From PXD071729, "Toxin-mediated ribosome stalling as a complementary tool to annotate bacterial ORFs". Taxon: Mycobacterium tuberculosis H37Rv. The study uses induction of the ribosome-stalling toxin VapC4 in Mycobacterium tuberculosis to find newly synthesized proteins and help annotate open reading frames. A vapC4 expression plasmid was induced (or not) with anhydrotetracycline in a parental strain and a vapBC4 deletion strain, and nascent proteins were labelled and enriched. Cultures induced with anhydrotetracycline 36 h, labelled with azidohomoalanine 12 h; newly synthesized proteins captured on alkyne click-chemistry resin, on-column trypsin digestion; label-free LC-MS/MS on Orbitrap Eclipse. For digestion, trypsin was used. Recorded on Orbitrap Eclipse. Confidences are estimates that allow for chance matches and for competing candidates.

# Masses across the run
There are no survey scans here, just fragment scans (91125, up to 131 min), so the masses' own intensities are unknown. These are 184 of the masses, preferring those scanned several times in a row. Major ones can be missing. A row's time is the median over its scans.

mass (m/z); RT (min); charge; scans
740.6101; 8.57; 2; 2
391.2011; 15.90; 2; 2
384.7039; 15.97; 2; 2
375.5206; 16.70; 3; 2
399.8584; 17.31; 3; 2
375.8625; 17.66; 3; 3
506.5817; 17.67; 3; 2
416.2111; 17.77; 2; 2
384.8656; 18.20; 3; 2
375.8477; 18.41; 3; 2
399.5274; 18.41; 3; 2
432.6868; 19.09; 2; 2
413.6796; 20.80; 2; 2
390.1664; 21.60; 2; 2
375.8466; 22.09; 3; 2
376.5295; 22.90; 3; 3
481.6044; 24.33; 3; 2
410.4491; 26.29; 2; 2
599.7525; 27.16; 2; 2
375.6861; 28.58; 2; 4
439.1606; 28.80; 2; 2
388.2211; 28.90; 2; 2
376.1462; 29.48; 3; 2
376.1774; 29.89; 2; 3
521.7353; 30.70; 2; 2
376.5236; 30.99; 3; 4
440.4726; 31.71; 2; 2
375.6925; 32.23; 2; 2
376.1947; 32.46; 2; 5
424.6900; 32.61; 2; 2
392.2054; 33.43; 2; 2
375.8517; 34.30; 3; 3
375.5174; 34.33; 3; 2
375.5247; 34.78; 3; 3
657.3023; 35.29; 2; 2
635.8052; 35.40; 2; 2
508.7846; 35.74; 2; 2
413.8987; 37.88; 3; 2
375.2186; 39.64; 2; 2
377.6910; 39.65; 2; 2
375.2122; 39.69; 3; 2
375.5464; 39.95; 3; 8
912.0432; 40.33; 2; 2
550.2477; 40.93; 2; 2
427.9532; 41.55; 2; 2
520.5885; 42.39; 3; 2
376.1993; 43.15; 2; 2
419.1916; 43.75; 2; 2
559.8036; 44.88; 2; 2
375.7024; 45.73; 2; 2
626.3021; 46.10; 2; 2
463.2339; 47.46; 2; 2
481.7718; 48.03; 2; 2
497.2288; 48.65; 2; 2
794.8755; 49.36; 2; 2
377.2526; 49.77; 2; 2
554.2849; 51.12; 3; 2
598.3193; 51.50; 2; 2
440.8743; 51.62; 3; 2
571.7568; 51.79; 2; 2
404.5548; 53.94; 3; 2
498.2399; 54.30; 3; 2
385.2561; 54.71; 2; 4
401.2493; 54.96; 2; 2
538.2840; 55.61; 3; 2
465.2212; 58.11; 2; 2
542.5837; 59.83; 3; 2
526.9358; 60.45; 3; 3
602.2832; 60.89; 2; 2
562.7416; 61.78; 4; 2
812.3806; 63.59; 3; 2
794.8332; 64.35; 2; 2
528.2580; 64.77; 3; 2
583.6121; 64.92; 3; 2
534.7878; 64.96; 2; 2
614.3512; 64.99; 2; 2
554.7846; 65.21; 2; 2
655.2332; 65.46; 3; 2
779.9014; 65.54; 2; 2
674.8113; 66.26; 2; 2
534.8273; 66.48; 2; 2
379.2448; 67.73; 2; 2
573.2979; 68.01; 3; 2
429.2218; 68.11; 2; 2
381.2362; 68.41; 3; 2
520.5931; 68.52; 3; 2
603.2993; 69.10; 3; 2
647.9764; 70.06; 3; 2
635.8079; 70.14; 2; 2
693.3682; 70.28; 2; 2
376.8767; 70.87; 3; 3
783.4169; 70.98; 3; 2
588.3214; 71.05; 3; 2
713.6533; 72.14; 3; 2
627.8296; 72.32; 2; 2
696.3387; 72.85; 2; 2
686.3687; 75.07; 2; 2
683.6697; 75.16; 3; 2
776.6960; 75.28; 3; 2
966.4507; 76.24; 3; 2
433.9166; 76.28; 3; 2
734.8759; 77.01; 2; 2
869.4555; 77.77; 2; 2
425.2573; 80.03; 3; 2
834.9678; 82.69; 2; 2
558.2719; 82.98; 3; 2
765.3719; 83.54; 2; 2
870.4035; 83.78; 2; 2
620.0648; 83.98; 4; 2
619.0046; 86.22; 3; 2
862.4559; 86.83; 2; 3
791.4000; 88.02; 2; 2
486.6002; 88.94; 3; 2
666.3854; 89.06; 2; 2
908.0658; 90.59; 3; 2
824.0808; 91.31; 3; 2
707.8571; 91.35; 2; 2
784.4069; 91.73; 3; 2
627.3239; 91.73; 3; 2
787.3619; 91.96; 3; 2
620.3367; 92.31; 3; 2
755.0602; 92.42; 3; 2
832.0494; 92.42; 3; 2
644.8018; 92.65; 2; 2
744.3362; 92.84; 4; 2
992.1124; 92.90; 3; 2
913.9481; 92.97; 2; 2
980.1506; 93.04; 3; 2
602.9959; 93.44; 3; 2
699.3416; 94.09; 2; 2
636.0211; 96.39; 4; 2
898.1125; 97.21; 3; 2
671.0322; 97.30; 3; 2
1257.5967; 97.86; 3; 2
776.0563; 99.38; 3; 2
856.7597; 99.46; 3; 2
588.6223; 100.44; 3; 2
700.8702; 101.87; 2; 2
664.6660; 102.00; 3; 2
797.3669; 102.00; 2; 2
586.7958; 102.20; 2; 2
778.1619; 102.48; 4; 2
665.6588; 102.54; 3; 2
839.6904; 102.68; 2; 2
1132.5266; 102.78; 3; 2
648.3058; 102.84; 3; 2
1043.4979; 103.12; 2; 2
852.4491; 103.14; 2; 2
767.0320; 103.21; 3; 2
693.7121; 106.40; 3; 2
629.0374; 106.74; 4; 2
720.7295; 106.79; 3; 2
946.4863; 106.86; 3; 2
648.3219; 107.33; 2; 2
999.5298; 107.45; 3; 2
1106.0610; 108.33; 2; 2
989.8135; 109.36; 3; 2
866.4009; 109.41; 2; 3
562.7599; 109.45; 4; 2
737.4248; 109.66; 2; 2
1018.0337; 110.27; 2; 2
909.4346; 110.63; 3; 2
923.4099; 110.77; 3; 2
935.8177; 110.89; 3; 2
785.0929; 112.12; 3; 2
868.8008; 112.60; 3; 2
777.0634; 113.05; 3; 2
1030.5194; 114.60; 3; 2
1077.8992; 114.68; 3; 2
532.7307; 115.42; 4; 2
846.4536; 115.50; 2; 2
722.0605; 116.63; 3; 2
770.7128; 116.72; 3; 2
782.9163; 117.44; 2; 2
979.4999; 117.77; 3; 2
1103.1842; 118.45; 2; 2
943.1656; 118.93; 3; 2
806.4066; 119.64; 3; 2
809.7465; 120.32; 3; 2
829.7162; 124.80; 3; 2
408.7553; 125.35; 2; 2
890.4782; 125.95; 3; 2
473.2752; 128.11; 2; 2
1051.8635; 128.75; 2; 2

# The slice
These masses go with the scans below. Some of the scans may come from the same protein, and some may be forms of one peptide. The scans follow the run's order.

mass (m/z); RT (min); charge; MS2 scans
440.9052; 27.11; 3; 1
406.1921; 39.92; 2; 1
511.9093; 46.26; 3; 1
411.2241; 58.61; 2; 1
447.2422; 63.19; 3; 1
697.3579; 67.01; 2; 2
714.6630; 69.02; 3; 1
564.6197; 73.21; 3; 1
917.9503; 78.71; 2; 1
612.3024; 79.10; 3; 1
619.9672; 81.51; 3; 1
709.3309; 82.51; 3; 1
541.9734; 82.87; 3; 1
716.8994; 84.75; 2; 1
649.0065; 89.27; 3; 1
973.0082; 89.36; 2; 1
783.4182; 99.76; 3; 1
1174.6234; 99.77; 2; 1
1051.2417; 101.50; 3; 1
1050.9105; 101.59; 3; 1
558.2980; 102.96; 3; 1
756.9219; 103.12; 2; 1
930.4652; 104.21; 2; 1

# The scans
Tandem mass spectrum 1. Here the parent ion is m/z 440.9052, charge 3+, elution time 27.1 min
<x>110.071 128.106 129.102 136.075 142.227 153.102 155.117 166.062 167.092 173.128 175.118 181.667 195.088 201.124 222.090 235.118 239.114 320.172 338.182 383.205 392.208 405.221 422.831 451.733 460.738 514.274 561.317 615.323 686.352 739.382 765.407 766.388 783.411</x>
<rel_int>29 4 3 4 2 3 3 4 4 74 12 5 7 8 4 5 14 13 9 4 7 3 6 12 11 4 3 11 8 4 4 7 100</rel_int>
Best hit: SLVTHPATTTHR [99%]
From: O-succinylhomoserine sulfhydrylase (metZ, P9WGB5)
Ions assigned: 783.411 y7, 173.128 a2, 110.071 imm(H), 239.114 internal-TH, 320.172 internal-VTH-H2O, 175.118 y1, 451.733 y8-H2O(2+), 460.738 y8(2+), 615.323 y5, 338.182 internal-VTH, 201.124 b2, 686.352 y6, 392.208 y7(2+), 766.388 y7-NH3, 235.118 internal-HP, 383.205 y7-H2O(2+), 765.407 y7-H2O, 514.274 y4

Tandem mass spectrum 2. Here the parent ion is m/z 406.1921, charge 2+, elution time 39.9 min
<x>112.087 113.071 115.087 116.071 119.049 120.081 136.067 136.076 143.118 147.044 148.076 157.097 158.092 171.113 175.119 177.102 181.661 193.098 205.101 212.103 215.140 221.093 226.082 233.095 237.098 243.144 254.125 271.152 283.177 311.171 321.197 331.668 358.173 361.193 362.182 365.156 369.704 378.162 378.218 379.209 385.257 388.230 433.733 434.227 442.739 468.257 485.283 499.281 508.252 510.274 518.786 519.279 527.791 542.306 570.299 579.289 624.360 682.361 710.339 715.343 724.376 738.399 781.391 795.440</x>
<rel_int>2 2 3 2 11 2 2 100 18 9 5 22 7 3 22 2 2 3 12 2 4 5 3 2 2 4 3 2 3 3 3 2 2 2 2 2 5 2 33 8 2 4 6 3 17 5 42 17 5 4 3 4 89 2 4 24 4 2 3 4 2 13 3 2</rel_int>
Best hit: TMAEGFR [90%]
From: Oxidoreductase (rutA_3, A0A655I1I2)
Ions assigned: 579.289 y5, 175.119 y1, 205.101 a2, 379.209 y3, 158.092 y1-NH3, 508.252 y4, 112.087 imm(R-NH3), 362.182 y3-NH3, 120.081 imm(F), 233.095 b2

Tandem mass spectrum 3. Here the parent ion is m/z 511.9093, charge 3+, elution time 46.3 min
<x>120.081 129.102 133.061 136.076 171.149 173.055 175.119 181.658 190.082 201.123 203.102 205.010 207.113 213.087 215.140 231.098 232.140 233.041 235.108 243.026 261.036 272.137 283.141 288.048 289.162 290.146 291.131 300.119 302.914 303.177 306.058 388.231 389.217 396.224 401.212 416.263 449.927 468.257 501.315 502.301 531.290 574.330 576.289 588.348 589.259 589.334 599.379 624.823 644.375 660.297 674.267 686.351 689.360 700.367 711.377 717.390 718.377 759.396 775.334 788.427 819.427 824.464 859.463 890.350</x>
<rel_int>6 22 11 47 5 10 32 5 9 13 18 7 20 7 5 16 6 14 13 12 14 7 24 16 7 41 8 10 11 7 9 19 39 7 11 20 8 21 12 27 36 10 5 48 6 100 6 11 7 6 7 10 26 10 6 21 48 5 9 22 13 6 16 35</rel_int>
Best hit: TDRTDADDLDLQR [99%]
From: SecB-like chaperone Rv1957 (secBL, P95257)
Ions assigned: 531.290 y4, 890.350 b8, 175.119 y1, 416.263 y3, 303.177 y2, 644.375 y5, 660.297 b6, 589.259 b5, 759.396 y6

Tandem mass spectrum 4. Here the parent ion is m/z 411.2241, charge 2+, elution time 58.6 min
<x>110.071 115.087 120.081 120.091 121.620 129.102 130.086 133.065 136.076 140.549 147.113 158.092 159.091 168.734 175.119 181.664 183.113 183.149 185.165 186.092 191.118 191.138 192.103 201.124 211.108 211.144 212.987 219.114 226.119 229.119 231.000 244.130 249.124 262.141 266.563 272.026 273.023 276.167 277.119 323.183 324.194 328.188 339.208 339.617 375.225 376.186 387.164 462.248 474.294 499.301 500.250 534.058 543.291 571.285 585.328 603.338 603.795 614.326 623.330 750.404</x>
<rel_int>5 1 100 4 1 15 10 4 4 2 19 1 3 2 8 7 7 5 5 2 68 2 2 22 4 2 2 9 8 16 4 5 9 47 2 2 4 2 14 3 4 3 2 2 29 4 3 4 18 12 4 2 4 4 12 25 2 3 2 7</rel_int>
Best hit: AFEVLDK [99%]
From: O-succinylhomoserine sulfhydrylase (metZ, P9WGB5)
Ions assigned: 120.081 imm(F), 191.118 a2, 262.141 y2, 375.225 y3, 603.338 y5, 201.124 internal-EV-CO, 147.113 y1, 474.294 y4, 229.119 internal-EV, 129.102 y1-H2O, 277.119 internal-FE, 585.328 y5-H2O, 130.086 y1-NH3, 219.114 b2, 249.124 internal-FE-CO, 750.404 y6, 244.130 y2-H2O, 211.108 internal-EV-H2O, 376.186 internal-FEV, 328.188 internal-VLD

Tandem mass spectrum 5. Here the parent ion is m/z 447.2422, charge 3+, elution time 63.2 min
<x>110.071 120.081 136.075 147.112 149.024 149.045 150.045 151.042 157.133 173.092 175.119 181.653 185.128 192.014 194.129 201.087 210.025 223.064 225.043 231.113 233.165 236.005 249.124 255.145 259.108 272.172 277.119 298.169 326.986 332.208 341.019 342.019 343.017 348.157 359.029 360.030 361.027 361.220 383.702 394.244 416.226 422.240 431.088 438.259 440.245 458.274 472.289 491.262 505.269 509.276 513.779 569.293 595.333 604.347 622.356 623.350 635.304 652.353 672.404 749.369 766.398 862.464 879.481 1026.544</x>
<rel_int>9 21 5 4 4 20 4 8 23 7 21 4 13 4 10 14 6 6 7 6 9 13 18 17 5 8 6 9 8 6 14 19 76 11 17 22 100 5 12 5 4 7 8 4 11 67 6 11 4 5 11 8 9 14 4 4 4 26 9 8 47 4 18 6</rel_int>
Best hit: IAEFLNGHPSVR [99%]
From: O-succinylhomoserine sulfhydrylase (metZ, P9WGB5)
Ions assigned: 458.274 y4, 766.398 y7, 652.353 y6, 157.133 a2, 120.081 imm(F), 175.119 y1, 879.481 y8, 185.128 b2, 383.702 y7(2+), 440.245 y8(2+), 348.157 internal-AEF, 513.779 y9(2+), 298.169 y5(2+), 595.333 y5, 110.071 imm(H), 749.369 y7-NH3, 569.293 y10-H2O(2+), 1026.544 y9, 361.220 y3, 505.269 y9-NH3(2+), 862.464 y8-NH3

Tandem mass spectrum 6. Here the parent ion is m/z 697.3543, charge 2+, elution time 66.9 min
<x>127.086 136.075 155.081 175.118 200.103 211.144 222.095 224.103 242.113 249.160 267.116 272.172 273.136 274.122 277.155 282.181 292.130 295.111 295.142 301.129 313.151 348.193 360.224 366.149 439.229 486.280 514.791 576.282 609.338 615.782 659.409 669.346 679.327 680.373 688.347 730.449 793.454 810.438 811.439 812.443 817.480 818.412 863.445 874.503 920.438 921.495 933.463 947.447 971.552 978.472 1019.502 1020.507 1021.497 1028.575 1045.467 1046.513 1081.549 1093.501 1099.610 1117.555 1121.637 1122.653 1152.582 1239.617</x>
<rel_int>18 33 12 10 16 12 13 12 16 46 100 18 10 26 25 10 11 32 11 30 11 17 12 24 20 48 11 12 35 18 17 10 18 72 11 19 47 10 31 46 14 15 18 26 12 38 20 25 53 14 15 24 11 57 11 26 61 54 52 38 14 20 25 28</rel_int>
Best hit: LYAVELEHYEK [80%]; or GPSAC(cam)QIAGITYR [10%]
Another sequence also explains some of the peaks.
From: Proteasome subunit beta (prcB, P9WHT9), if the peptide is right
Ions assigned, taking the likeliest candidate: 249.160 a2, 1117.555 y9, 136.075 imm(Y), 1046.513 y8, 947.447 y7, 277.155 b2, 348.193 b3, 818.412 y6, 576.282 y4, 688.347 precursor-H2O(2+)
Apparently also in the isolation window: MYAGPGSASLVAAAK, charge 2, m/z 697.36; its peaks: 295.111 b2, 360.224 y4, 366.149 b3, 659.409 y7, 730.449 y8, 817.480 y9, 874.503 y10, 971.552 y11, 1028.575 y12, 1099.610 y13

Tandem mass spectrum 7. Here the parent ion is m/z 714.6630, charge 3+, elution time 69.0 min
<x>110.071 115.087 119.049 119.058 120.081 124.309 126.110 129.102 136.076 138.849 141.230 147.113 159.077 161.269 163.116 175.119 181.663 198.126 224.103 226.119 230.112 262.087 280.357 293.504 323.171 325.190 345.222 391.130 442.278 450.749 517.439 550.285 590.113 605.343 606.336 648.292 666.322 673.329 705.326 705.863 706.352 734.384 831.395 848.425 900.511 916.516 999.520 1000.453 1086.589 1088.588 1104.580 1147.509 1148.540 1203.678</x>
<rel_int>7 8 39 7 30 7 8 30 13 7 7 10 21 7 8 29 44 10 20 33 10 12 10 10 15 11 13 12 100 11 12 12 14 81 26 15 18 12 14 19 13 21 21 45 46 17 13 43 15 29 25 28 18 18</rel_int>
Best hit: DATQIHGGYGFM(ox)NEYPVAR [99%]
From: Possible acyl-CoA dehydrogenase FadE19 (MMGC) (fadE19, I6Y0W5)
Ions assigned: 442.278 y4, 605.343 y5, 848.425 y7, 1000.453 b10, 120.081 imm(F), 175.119 y1, 1147.509 b11, 831.395 y7-NH3, 159.077 a2, 734.384 y6, 666.322 b6, 705.326 b7-H2O, 136.076 imm(Y), 345.222 y3, 391.130 internal-M(ox)NE, 262.087 internal-M(ox)N, 230.112 internal-TQ, 110.071 imm(H)

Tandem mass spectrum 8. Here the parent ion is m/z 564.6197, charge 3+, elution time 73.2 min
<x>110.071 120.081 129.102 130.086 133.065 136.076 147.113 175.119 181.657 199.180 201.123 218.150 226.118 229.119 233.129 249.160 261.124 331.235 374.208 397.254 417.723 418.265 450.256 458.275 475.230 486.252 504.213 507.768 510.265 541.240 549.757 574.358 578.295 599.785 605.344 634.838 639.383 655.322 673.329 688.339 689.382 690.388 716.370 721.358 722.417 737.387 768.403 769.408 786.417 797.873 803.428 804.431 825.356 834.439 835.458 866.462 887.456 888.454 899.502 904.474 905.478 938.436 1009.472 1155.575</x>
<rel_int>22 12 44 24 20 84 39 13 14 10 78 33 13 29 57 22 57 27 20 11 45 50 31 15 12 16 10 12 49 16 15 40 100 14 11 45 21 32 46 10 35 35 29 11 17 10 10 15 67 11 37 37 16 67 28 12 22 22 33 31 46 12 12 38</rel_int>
Best hit: YPYLPSHPQYDLAK [99%]
From: O-succinylhomoserine sulfhydrylase (metZ, P9WGB5)
Ions assigned: 578.295 y10(2+), 136.076 imm(Y), 201.123 y2-NH3, 834.439 y7, 233.129 a2, 261.124 b2, 510.265 y13(3+), 417.723 y7(2+), 634.838 y11(2+), 129.102 y1-H2O, 147.113 y1, 1155.575 y10, 218.150 y2, 716.370 y12(2+), 229.119 internal-DL, 331.235 y3, 130.086 y1-NH3, 110.071 imm(H), 374.208 internal-PYL, 486.252 y8(2+), 226.118 internal-PQ, 721.358 b6, 504.213 internal-PQYD, 737.387 y6

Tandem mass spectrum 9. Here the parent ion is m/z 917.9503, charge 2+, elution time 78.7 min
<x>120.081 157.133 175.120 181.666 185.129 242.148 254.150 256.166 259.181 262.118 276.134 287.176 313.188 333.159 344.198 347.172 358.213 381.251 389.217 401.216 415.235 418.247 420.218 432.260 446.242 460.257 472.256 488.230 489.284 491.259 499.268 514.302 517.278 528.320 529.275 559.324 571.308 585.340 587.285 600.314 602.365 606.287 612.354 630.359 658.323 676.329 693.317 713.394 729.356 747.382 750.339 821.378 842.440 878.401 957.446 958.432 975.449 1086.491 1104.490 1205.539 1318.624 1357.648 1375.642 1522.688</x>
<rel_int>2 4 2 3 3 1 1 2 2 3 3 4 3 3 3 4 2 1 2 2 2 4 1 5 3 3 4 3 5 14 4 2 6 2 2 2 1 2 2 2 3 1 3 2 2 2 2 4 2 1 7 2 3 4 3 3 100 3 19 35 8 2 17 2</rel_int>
Best hit: ALAGFGLTEPGAGSDAGSTR [99%]
From: Possible acyl-CoA dehydrogenase FadE19 (MMGC) (fadE19, I6Y0W5)
Ions assigned: 975.449 y11, 1205.539 y13, 1104.490 y12, 1375.642 y15, 491.259 y5, 1318.624 y14, 750.339 y8, 517.278 b6, 489.284 a6, 432.260 a5, 878.401 y10, 157.133 a2, 713.394 b8-H2O, 499.268 b6-H2O, 313.188 b4, 1086.491 y12-H2O, 602.365 a7, 958.432 y11-NH3, 185.129 b2, 957.446 y11-H2O, 612.354 b7-H2O, 488.230 y11(2+), 276.134 internal-AGF, 460.257 b5, 842.440 b9-H2O, 262.118 internal-GFG, 333.159 internal-AGFG, 120.081 imm(F), 630.359 b7, 175.120 y1, 256.166 b3, 821.378 y9, 693.317 y7, 1357.648 y15-H2O, 389.217 internal-LAGF, 242.148 internal-LAG, 420.218 y4, 606.287 y6

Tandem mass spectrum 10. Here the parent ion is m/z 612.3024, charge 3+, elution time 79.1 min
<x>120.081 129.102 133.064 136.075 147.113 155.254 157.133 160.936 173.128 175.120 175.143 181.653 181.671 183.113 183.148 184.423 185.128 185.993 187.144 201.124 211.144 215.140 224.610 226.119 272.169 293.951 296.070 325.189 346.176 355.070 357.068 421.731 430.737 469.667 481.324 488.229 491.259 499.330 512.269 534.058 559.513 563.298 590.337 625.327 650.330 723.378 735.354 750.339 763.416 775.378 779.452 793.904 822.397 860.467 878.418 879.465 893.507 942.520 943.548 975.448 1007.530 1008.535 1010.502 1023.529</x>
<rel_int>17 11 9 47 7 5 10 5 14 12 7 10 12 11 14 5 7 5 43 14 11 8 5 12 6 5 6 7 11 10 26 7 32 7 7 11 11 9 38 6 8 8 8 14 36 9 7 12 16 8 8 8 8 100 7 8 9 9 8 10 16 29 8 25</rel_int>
The same neutral mass as scan 9, at another charge and at about the same time. Recurring here: that scan's b2, y1, y5, y8, y11 and y11(2+).
Best hit: ALAGFGLTEPGAGSDAGSTR [90%]
From: Possible acyl-CoA dehydrogenase FadE19 (MMGC) (fadE19, I6Y0W5)
Ions assigned: 120.081 imm(F), 175.120 y1, 750.339 y8, 226.119 internal-PGA, 346.176 y3-NH3, 488.229 y11(2+), 491.259 y5, 157.133 a2, 975.448 y11, 185.128 b2
Apparently also in the isolation window: VTYPLSTMVGR, charge 2, m/z 612.33; its peaks: 201.124 b2, 563.298 y5, 650.330 y6, 763.416 y7, 860.467 y8, 1023.529 y9

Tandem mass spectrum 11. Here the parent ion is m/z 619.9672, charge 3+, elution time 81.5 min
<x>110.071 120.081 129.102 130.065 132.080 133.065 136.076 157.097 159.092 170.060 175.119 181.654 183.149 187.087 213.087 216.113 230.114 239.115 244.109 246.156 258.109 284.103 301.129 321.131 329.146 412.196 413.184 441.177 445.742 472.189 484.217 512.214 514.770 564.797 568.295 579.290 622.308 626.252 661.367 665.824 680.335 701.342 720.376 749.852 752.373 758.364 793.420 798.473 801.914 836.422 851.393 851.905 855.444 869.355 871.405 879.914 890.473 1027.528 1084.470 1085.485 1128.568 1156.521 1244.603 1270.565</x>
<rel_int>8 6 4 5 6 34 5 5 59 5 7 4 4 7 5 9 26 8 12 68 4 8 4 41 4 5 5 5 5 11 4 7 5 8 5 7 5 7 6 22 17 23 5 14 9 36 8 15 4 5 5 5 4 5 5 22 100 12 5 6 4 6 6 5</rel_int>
Best hit: VGWNASDTHPLTFADAR [99%]
From: Possible acyl-CoA dehydrogenase FadE19 (MMGC) (fadE19, I6Y0W5)
Ions assigned: 890.473 y8, 246.156 y2, 159.092 imm(W), 758.364 y14(2+), 701.342 y13(2+), 879.914 y16(2+), 665.824 y12(2+), 680.335 y6, 749.852 y14-NH3(2+), 244.109 internal-GW, 1027.528 y9, 216.113 internal-GW-CO, 239.115 internal-TH, 793.420 y7, 110.071 imm(H), 564.797 y10(2+), 579.290 y5, 175.119 y1, 120.081 imm(F), 445.742 y8(2+), 851.393 y15(2+), 157.097 b2, 622.308 y11(2+), 871.405 y16-NH3(2+), 258.109 internal-ADA, 129.102 a2, 301.129 internal-WN, 1128.568 y10

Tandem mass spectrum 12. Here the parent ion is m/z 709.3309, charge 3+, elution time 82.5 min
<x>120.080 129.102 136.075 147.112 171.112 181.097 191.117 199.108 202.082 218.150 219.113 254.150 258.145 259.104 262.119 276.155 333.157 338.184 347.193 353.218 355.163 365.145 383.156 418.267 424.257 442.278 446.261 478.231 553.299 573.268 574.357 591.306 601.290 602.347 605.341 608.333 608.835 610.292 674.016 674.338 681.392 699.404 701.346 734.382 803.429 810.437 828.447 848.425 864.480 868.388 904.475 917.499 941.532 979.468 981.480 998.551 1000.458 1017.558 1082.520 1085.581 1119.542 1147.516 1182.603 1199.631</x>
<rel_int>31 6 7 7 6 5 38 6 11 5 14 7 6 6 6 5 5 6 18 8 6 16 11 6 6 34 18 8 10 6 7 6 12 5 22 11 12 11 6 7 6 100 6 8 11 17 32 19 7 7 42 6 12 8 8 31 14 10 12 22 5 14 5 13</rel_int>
Relative to scan 7, the neutral mass is about 16.00 Da lighter. Shared peaks include that scan's b10, b11, y4, y5, y6 and y7.
Best hit: DATQIHGGYGFMNEYPVAR [90%]
From: Possible acyl-CoA dehydrogenase FadE19 (MMGC) (fadE19, I6Y0W5)
Ions assigned: 442.278 y4, 120.080 imm(F), 605.341 y5, 848.425 y7, 1000.458 b10, 1147.516 b11, 734.382 y6, 979.468 y8, 136.075 imm(Y)

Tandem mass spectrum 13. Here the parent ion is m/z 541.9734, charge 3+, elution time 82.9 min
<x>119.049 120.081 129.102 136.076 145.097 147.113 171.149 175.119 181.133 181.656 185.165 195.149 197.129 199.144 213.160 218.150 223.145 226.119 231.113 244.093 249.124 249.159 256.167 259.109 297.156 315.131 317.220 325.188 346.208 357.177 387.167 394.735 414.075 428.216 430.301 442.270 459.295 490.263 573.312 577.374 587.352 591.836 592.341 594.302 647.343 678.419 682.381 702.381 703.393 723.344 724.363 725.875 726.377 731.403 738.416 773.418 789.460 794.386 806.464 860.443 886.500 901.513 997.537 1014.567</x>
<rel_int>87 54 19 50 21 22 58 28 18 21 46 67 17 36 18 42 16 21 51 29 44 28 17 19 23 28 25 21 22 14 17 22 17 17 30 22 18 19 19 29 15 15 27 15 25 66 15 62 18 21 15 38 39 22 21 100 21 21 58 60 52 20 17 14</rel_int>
Best hit: VVVGSPAQIADQIQAK [99%]
From: Oxidoreductase (rutA_3, A0A655I1I2)
Ions assigned: 773.418 y7, 702.381 y6, 171.149 a2, 886.500 y8, 218.150 y2, 199.144 b2, 315.131 internal-ADQ, 592.341 b7-H2O, 297.156 internal-PAQ, 147.113 y1, 346.208 y3, 442.270 b5, 738.416 b8, 129.102 y1-H2O, 181.133 b2-H2O, 459.295 y4, 997.537 y9-NH3, 428.216 internal-QIAD, 256.167 internal-VVG, 587.352 y5, 591.836 y11(2+), 357.177 internal-DQI, 1014.567 y9

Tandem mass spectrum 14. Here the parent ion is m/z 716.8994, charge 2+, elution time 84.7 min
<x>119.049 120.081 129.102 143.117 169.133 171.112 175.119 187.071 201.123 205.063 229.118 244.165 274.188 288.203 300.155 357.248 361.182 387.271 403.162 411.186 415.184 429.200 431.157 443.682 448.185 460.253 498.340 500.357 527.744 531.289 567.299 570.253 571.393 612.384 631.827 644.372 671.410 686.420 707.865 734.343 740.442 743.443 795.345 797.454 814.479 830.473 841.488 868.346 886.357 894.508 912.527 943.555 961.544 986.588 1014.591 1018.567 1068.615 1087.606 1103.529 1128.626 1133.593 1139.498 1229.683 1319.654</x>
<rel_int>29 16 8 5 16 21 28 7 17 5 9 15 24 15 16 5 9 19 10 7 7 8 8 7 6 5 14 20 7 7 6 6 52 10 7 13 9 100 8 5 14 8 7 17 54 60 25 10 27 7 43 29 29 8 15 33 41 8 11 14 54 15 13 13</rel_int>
Best hit: (ac)-TTTTTTISGGILPK [90%]
From: Possible acyl-CoA dehydrogenase FadE19 (MMGC) (fadE19, I6Y0W5)
Ions assigned: 244.165 y2, 671.410 y7, 986.588 y10, 129.102 y1-H2O, 429.200 b4-H2O, 357.248 y3
Apparently also in the isolation window: GM(ox)TNAISVLAVADR, charge 2, m/z 717.37; its peaks: 175.119 y1, 205.063 b2, 361.182 y3, 460.253 y4, 531.289 y5, 644.372 y6, 743.443 y7, 830.473 y8, 943.555 y9, 1014.591 y10, 1229.683 y12

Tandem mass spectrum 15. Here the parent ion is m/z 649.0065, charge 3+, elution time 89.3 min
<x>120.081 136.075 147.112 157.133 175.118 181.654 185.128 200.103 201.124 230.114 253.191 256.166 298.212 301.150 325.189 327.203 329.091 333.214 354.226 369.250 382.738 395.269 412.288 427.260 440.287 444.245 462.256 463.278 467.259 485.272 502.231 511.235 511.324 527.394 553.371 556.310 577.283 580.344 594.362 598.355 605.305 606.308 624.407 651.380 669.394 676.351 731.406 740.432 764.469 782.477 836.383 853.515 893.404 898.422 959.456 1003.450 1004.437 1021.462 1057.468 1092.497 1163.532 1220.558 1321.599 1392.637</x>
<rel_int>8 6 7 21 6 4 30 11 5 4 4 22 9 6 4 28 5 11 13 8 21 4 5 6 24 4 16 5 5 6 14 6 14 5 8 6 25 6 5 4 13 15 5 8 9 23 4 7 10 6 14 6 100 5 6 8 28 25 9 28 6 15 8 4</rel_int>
Best hit: IAIAALATGAAQGC(cam)VDESVK [99%]
From: Possible acyl-CoA dehydrogenase FadE19 (MMGC) (fadE19, I6Y0W5)
Ions assigned: 893.404 y8, 185.128 b2, 1004.437 y9-NH3, 1092.497 y10, 327.203 internal-AIAA, 1021.462 y9, 577.283 y5, 440.287 b5, 676.351 y6, 256.166 internal-AIA, 157.133 a2, 462.256 y4, 1220.558 y12, 836.383 y7, 502.231 y9-H2O(2+), 200.103 internal-AQ, 333.214 y3, 764.469 b9-H2O, 298.212 b3, 369.250 b4, 1321.599 y13, 1003.450 y9-H2O, 553.371 b6, 147.112 y1, 782.477 b9, 511.235 y9(2+), 1163.532 y11, 853.515 b10, 301.150 internal-ATGA, 624.407 b7, 230.114 internal-ATG, 444.245 y4-H2O, 1392.637 y14

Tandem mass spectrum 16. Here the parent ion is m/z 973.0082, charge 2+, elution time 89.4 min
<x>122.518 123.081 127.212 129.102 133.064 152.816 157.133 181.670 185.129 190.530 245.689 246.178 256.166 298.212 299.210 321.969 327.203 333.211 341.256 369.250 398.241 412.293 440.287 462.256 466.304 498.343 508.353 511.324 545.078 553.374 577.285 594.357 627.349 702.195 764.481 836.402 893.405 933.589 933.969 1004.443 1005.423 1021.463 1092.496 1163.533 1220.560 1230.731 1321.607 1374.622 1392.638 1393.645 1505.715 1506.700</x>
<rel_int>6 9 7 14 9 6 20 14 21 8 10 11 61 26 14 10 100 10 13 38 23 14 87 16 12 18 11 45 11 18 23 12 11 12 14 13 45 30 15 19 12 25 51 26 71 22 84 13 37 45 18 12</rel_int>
The same neutral mass as scan 15, in a different charge state and at about the same time. The peaks in common include that scan's y5, y8, y9, y10, y11, y12, y13 and y14.
Best hit: IAIAALATGAAQGC(cam)VDESVK [99%]
From: Possible acyl-CoA dehydrogenase FadE19 (MMGC) (fadE19, I6Y0W5)
Ions assigned: 327.203 internal-AIAA, 440.287 b5, 1321.607 y13, 1220.560 y12, 256.166 internal-AIA, 1092.496 y10, 893.405 y8, 1393.645 y14 13C, 369.250 b4, 1392.638 y14, 1163.533 y11, 298.212 b3, 1021.463 y9, 577.285 y5, 185.129 b2, 157.133 a2, 1004.443 y9-NH3, 553.374 b6, 1505.715 y15, 462.256 y4, 129.102 y1-H2O, 412.293 a5, 1374.622 y14-H2O, 341.256 a4, 246.178 y2, 333.211 y3

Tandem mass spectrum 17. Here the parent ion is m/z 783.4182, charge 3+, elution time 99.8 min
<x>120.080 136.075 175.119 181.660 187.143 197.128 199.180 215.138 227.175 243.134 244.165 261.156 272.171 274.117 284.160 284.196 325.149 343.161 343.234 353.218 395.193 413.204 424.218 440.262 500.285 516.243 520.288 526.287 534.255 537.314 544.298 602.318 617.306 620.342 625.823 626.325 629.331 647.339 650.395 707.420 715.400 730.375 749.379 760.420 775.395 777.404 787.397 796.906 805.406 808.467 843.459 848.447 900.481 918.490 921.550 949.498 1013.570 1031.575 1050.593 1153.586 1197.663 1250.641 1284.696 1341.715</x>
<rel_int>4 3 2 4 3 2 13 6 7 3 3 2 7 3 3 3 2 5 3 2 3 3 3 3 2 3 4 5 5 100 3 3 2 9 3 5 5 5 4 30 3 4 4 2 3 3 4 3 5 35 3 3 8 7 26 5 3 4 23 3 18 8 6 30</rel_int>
Best hit: EISTIIVPSGTPGFTVEPVYNK [99%]
From: Possible acyl-CoA dehydrogenase FadE19 (MMGC) (fadE19, I6Y0W5)
Ions assigned: 620.342 y5, 1250.641 y11, 215.138 a2, 526.287 b5-H2O, 949.498 y8, 626.325 y11(2+) 13C, 749.379 y6, 120.080 imm(F), 848.447 y7, 413.204 b4-H2O, 625.823 y11(2+), 544.298 b5, 243.134 b2, 424.218 y3, 1153.586 y10, 136.075 imm(Y), 796.906 y15(2+), 617.306 y11-NH3(2+), 261.156 y2

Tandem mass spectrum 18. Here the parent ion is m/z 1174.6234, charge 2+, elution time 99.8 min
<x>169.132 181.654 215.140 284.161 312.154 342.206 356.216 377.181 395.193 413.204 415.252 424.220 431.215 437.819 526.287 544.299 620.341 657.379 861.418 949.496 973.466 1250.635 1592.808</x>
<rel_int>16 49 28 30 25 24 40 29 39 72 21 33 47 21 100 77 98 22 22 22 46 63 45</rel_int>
Same neutral mass as scan 17, at another charge and at about the same time. Shared peaks include scan 17's b5, y3, y5, y8 and y11.
Best hit: EISTIIVPSGTPGFTVEPVYNK [90%]
From: Possible acyl-CoA dehydrogenase FadE19 (MMGC) (fadE19, I6Y0W5)
Ions assigned: 526.287 b5-H2O, 620.341 y5, 544.299 b5, 413.204 b4-H2O, 1250.635 y11, 431.215 b4, 1592.808 y15, 424.220 y3, 284.161 internal-VPS, 377.181 internal-VYN, 215.140 a2, 312.154 b3-H2O, 657.379 b6, 949.496 y8

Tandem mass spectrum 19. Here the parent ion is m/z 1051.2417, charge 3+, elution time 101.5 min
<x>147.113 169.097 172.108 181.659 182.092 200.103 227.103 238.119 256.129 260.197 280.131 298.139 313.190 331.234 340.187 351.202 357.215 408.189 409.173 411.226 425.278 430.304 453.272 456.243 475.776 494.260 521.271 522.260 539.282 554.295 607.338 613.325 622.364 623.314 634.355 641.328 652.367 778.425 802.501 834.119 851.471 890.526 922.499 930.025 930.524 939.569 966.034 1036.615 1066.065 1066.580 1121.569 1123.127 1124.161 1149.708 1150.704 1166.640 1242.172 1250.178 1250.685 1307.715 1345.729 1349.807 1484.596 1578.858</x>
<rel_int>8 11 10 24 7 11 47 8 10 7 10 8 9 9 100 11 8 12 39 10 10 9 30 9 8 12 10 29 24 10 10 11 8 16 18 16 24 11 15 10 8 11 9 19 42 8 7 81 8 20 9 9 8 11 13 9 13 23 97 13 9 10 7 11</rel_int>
Best hit: QAPELLPASISGGAPLAGGDAQ(deam)LPHGTTIVALK [90%]
From: Proteasome subunit beta (prcB, P9WHT9)
Ions assigned: 340.187 internal-PEL, 1250.685 y27(2+), 1036.615 y10, 227.103 internal-PE, 930.524 y19(2+), 409.173 b4-NH3, 453.272 internal-PELL, 522.260 b5-NH3, 652.367 b6, 539.282 b5, 1066.580 y23(2+), 634.355 b6-H2O, 802.501 y8, 1150.704 y11 13C, 1242.172 y27-NH3(2+), 408.189 b4-H2O, 200.103 b2, 169.097 internal-AP, 1149.708 y11, 1578.858 y16, 521.271 b5-H2O, 256.129 internal-PAS, 280.131 b3-NH3, 411.226 internal-APEL, 172.108 a2, 331.234 y3, 1123.127 y24(2+), 430.304 y4, 1166.640 y25(2+), 298.139 internal-APE, 939.569 y9, 238.119 internal-PAS-H2O, 147.113 y1, 260.197 y2, 966.034 y20(2+), 182.092 b2-H2O

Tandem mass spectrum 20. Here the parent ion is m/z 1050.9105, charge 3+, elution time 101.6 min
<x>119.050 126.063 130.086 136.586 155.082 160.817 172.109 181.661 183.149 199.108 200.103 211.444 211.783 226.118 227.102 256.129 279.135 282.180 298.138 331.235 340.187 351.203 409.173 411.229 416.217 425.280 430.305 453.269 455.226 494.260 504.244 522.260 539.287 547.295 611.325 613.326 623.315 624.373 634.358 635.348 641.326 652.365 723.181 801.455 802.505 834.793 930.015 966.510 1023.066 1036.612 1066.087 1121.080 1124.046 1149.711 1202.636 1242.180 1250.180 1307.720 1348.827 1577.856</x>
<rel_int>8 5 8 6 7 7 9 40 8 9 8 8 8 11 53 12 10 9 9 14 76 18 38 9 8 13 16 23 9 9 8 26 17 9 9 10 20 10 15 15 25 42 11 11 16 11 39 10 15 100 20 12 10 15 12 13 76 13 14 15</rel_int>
Against scan 19, this peptide measures about 0.99 Da lighter. Recurring here: that scan's b2, b5, b6, y3, y4, y8, y10 and y11. Moved by the same mass, divided by the ion's charge: scan 19's y16 to 1577.856, y19(2+) to 930.015, y23(2+) to 1066.087, y27(2+) to 1250.180.
Best hit: QAPELLPASISGGAPLAGGDAQLPHGTTIVALK [90%]
From: Proteasome subunit beta (prcB, P9WHT9)
Ions assigned: 1036.612 y10, 1250.180 y27(2+), 340.187 internal-PEL, 227.102 internal-PE, 652.365 b6, 930.015 y19(2+), 409.173 b4-NH3, 522.260 b5-NH3, 453.269 internal-PELL, 1066.087 y23(2+), 539.287 b5, 430.305 y4, 802.505 y8, 635.348 b6-NH3, 634.358 b6-H2O, 1577.856 y16, 1149.711 y11, 331.235 y3, 256.129 internal-PAS, 226.118 internal-GAP, 624.373 a6, 282.180 internal-LPA, 172.109 a2, 298.138 internal-APE, 199.108 internal-PE-CO, 130.086 y1-NH3, 200.103 b2

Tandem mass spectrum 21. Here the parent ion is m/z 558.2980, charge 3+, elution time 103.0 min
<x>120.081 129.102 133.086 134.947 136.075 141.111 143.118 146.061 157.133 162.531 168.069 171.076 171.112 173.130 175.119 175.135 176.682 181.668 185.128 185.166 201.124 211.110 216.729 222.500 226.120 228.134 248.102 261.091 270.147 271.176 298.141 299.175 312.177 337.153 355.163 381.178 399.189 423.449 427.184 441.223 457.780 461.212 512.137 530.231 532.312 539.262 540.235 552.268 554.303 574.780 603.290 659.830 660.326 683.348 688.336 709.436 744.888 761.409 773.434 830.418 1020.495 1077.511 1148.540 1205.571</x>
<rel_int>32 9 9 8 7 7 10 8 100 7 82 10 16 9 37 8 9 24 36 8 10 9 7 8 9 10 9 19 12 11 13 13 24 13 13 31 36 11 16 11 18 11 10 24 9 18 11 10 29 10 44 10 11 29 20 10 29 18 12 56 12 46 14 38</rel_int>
Best hit: AILGIGAGW(kyn)FELEHR [90%]
From: Oxidoreductase (rutA_3, A0A655I1I2)
Ions assigned: 157.133 a2, 830.418 y6, 1077.511 y8, 603.290 y10(2+), 1205.571 y10, 175.119 y1, 185.128 b2, 120.081 imm(F), 744.888 y13(2+), 683.348 y5, 554.303 y4, 312.177 y2, 688.336 y12(2+), 539.262 y8(2+), 171.112 internal-LG, 1148.540 y9, 1020.495 y7, 441.223 y3, 660.326 y11(2+) 13C, 574.780 y9(2+), 659.830 y11(2+), 143.118 internal-LG-CO, 228.134 internal-GIG, 248.102 internal-GW(kyn)

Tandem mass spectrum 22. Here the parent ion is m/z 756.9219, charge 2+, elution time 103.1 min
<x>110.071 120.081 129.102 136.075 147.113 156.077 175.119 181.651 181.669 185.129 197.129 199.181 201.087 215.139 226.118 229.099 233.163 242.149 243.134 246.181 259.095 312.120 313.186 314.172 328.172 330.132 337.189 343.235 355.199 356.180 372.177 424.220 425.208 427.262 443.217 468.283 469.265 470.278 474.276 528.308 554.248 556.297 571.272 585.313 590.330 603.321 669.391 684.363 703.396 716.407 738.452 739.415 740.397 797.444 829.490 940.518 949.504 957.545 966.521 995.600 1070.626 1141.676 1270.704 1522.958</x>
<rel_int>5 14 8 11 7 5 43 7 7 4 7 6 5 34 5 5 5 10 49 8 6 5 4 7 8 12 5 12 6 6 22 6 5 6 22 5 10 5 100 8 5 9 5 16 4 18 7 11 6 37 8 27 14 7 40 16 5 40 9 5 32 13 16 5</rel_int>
Best hit: LEEALQILEPMVK [99%]
From: Oxidoreductase (rutA_3, A0A655I1I2)
Ions assigned: 474.276 y4, 243.134 b2, 957.545 y8, 829.490 y7, 716.407 y6, 215.139 a2, 1070.626 y9, 372.177 b3, 443.217 b4, 603.321 y5, 585.313 y5-H2O, 1270.704 y11, 940.518 y8-NH3, 1141.676 y10, 330.132 internal-EEA, 684.363 b6, 242.149 internal-LQ, 556.297 b5, 129.102 y1-H2O, 328.172 internal-PMV, 246.181 y2, 528.308 a5, 797.444 b7, 314.172 internal-EAL, 147.113 y1, 259.095 internal-EE, 470.278 y8-H2O(2+), 201.087 internal-EA, 425.208 b4-H2O, 312.120 internal-EEA-H2O, 185.129 internal-AL, 313.186 internal-ALQ

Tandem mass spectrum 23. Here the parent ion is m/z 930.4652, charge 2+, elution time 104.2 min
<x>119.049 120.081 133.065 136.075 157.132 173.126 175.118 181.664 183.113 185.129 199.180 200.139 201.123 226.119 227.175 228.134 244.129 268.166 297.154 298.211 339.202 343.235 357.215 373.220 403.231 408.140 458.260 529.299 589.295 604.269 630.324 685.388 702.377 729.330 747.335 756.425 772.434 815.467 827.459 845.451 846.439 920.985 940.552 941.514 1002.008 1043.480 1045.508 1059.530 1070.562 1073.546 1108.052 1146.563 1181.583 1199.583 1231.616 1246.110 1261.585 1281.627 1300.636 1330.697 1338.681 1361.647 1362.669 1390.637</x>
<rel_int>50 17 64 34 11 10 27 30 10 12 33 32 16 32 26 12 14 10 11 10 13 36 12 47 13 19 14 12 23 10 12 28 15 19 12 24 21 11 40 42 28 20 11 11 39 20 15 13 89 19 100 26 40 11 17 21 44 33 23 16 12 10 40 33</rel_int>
Best hit: ISVGLEDTDDLIADIDR [99%]
From: O-succinylhomoserine sulfhydrylase (metZ, P9WGB5)
Ions assigned: 1261.585 y11, 1390.637 y12, 175.118 y1, 1146.563 y10, 589.295 y5, 201.123 b2, 702.377 y6, 1045.508 y9, 339.202 b4-H2O, 403.231 y3, 357.215 b4, 815.467 y7, 173.126 a2, 183.113 b2-H2O

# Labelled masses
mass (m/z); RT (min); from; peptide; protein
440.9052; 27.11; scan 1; SLVTHPATTTHR; metZ
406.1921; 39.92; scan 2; TMAEGFR; Oxidoreductase (A0A655I1I2)
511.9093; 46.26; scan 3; TDRTDADDLDLQR; secBL
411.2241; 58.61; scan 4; AFEVLDK; metZ
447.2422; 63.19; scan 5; IAEFLNGHPSVR; metZ
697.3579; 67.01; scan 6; LYAVELEHYEK (uncertain); prcB, if the peptide is right
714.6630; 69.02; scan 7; DATQIHGGYGFM(ox)NEYPVAR; fadE19
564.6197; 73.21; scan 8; YPYLPSHPQYDLAK; metZ
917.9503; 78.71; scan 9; ALAGFGLTEPGAGSDAGSTR; fadE19
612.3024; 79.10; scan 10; ALAGFGLTEPGAGSDAGSTR; fadE19
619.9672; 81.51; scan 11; VGWNASDTHPLTFADAR; fadE19
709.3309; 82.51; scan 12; DATQIHGGYGFMNEYPVAR; fadE19
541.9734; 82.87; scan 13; VVVGSPAQIADQIQAK; Oxidoreductase (A0A655I1I2)
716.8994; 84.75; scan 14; (ac)-TTTTTTISGGILPK; fadE19
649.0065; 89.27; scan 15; IAIAALATGAAQGC(cam)VDESVK; fadE19
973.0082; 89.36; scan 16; IAIAALATGAAQGC(cam)VDESVK; fadE19
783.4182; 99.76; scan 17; EISTIIVPSGTPGFTVEPVYNK; fadE19
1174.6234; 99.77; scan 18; EISTIIVPSGTPGFTVEPVYNK; fadE19
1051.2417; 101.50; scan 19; QAPELLPASISGGAPLAGGDAQ(deam)LPHGTTIVALK; prcB
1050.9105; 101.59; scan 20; QAPELLPASISGGAPLAGGDAQLPHGTTIVALK; prcB
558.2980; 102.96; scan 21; AILGIGAGW(kyn)FELEHR; Oxidoreductase (A0A655I1I2)
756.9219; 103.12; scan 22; LEEALQILEPMVK; Oxidoreductase (A0A655I1I2)
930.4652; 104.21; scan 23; ISVGLEDTDDLIADIDR; metZ

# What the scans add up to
- Scans 1, 4, 5, 8 and 23: 5 peptides of O-succinylhomoserine sulfhydrylase (metZ, P9WGB5). These scans cover residues 283-294, 298-311, 336-342, 357-368 and 387-403 of its 406 residues.
- Scans 2, 13, 21 and 22: 4 peptides of Oxidoreductase (rutA_3, A0A655I1I2). These scans cover residues 15-21, 341-355, 371-383 and 489-504 of its 540 residues.
- Scans 7, 9, 10, 11, 12, 14, 15, 16, 17 and 18: 6 peptides of Possible acyl-CoA dehydrogenase FadE19 (MMGC) (fadE19, I6Y0W5). These scans cover residues 2-15, 127-146, 194-232, 258-277 and 347-365 of its 394 residues.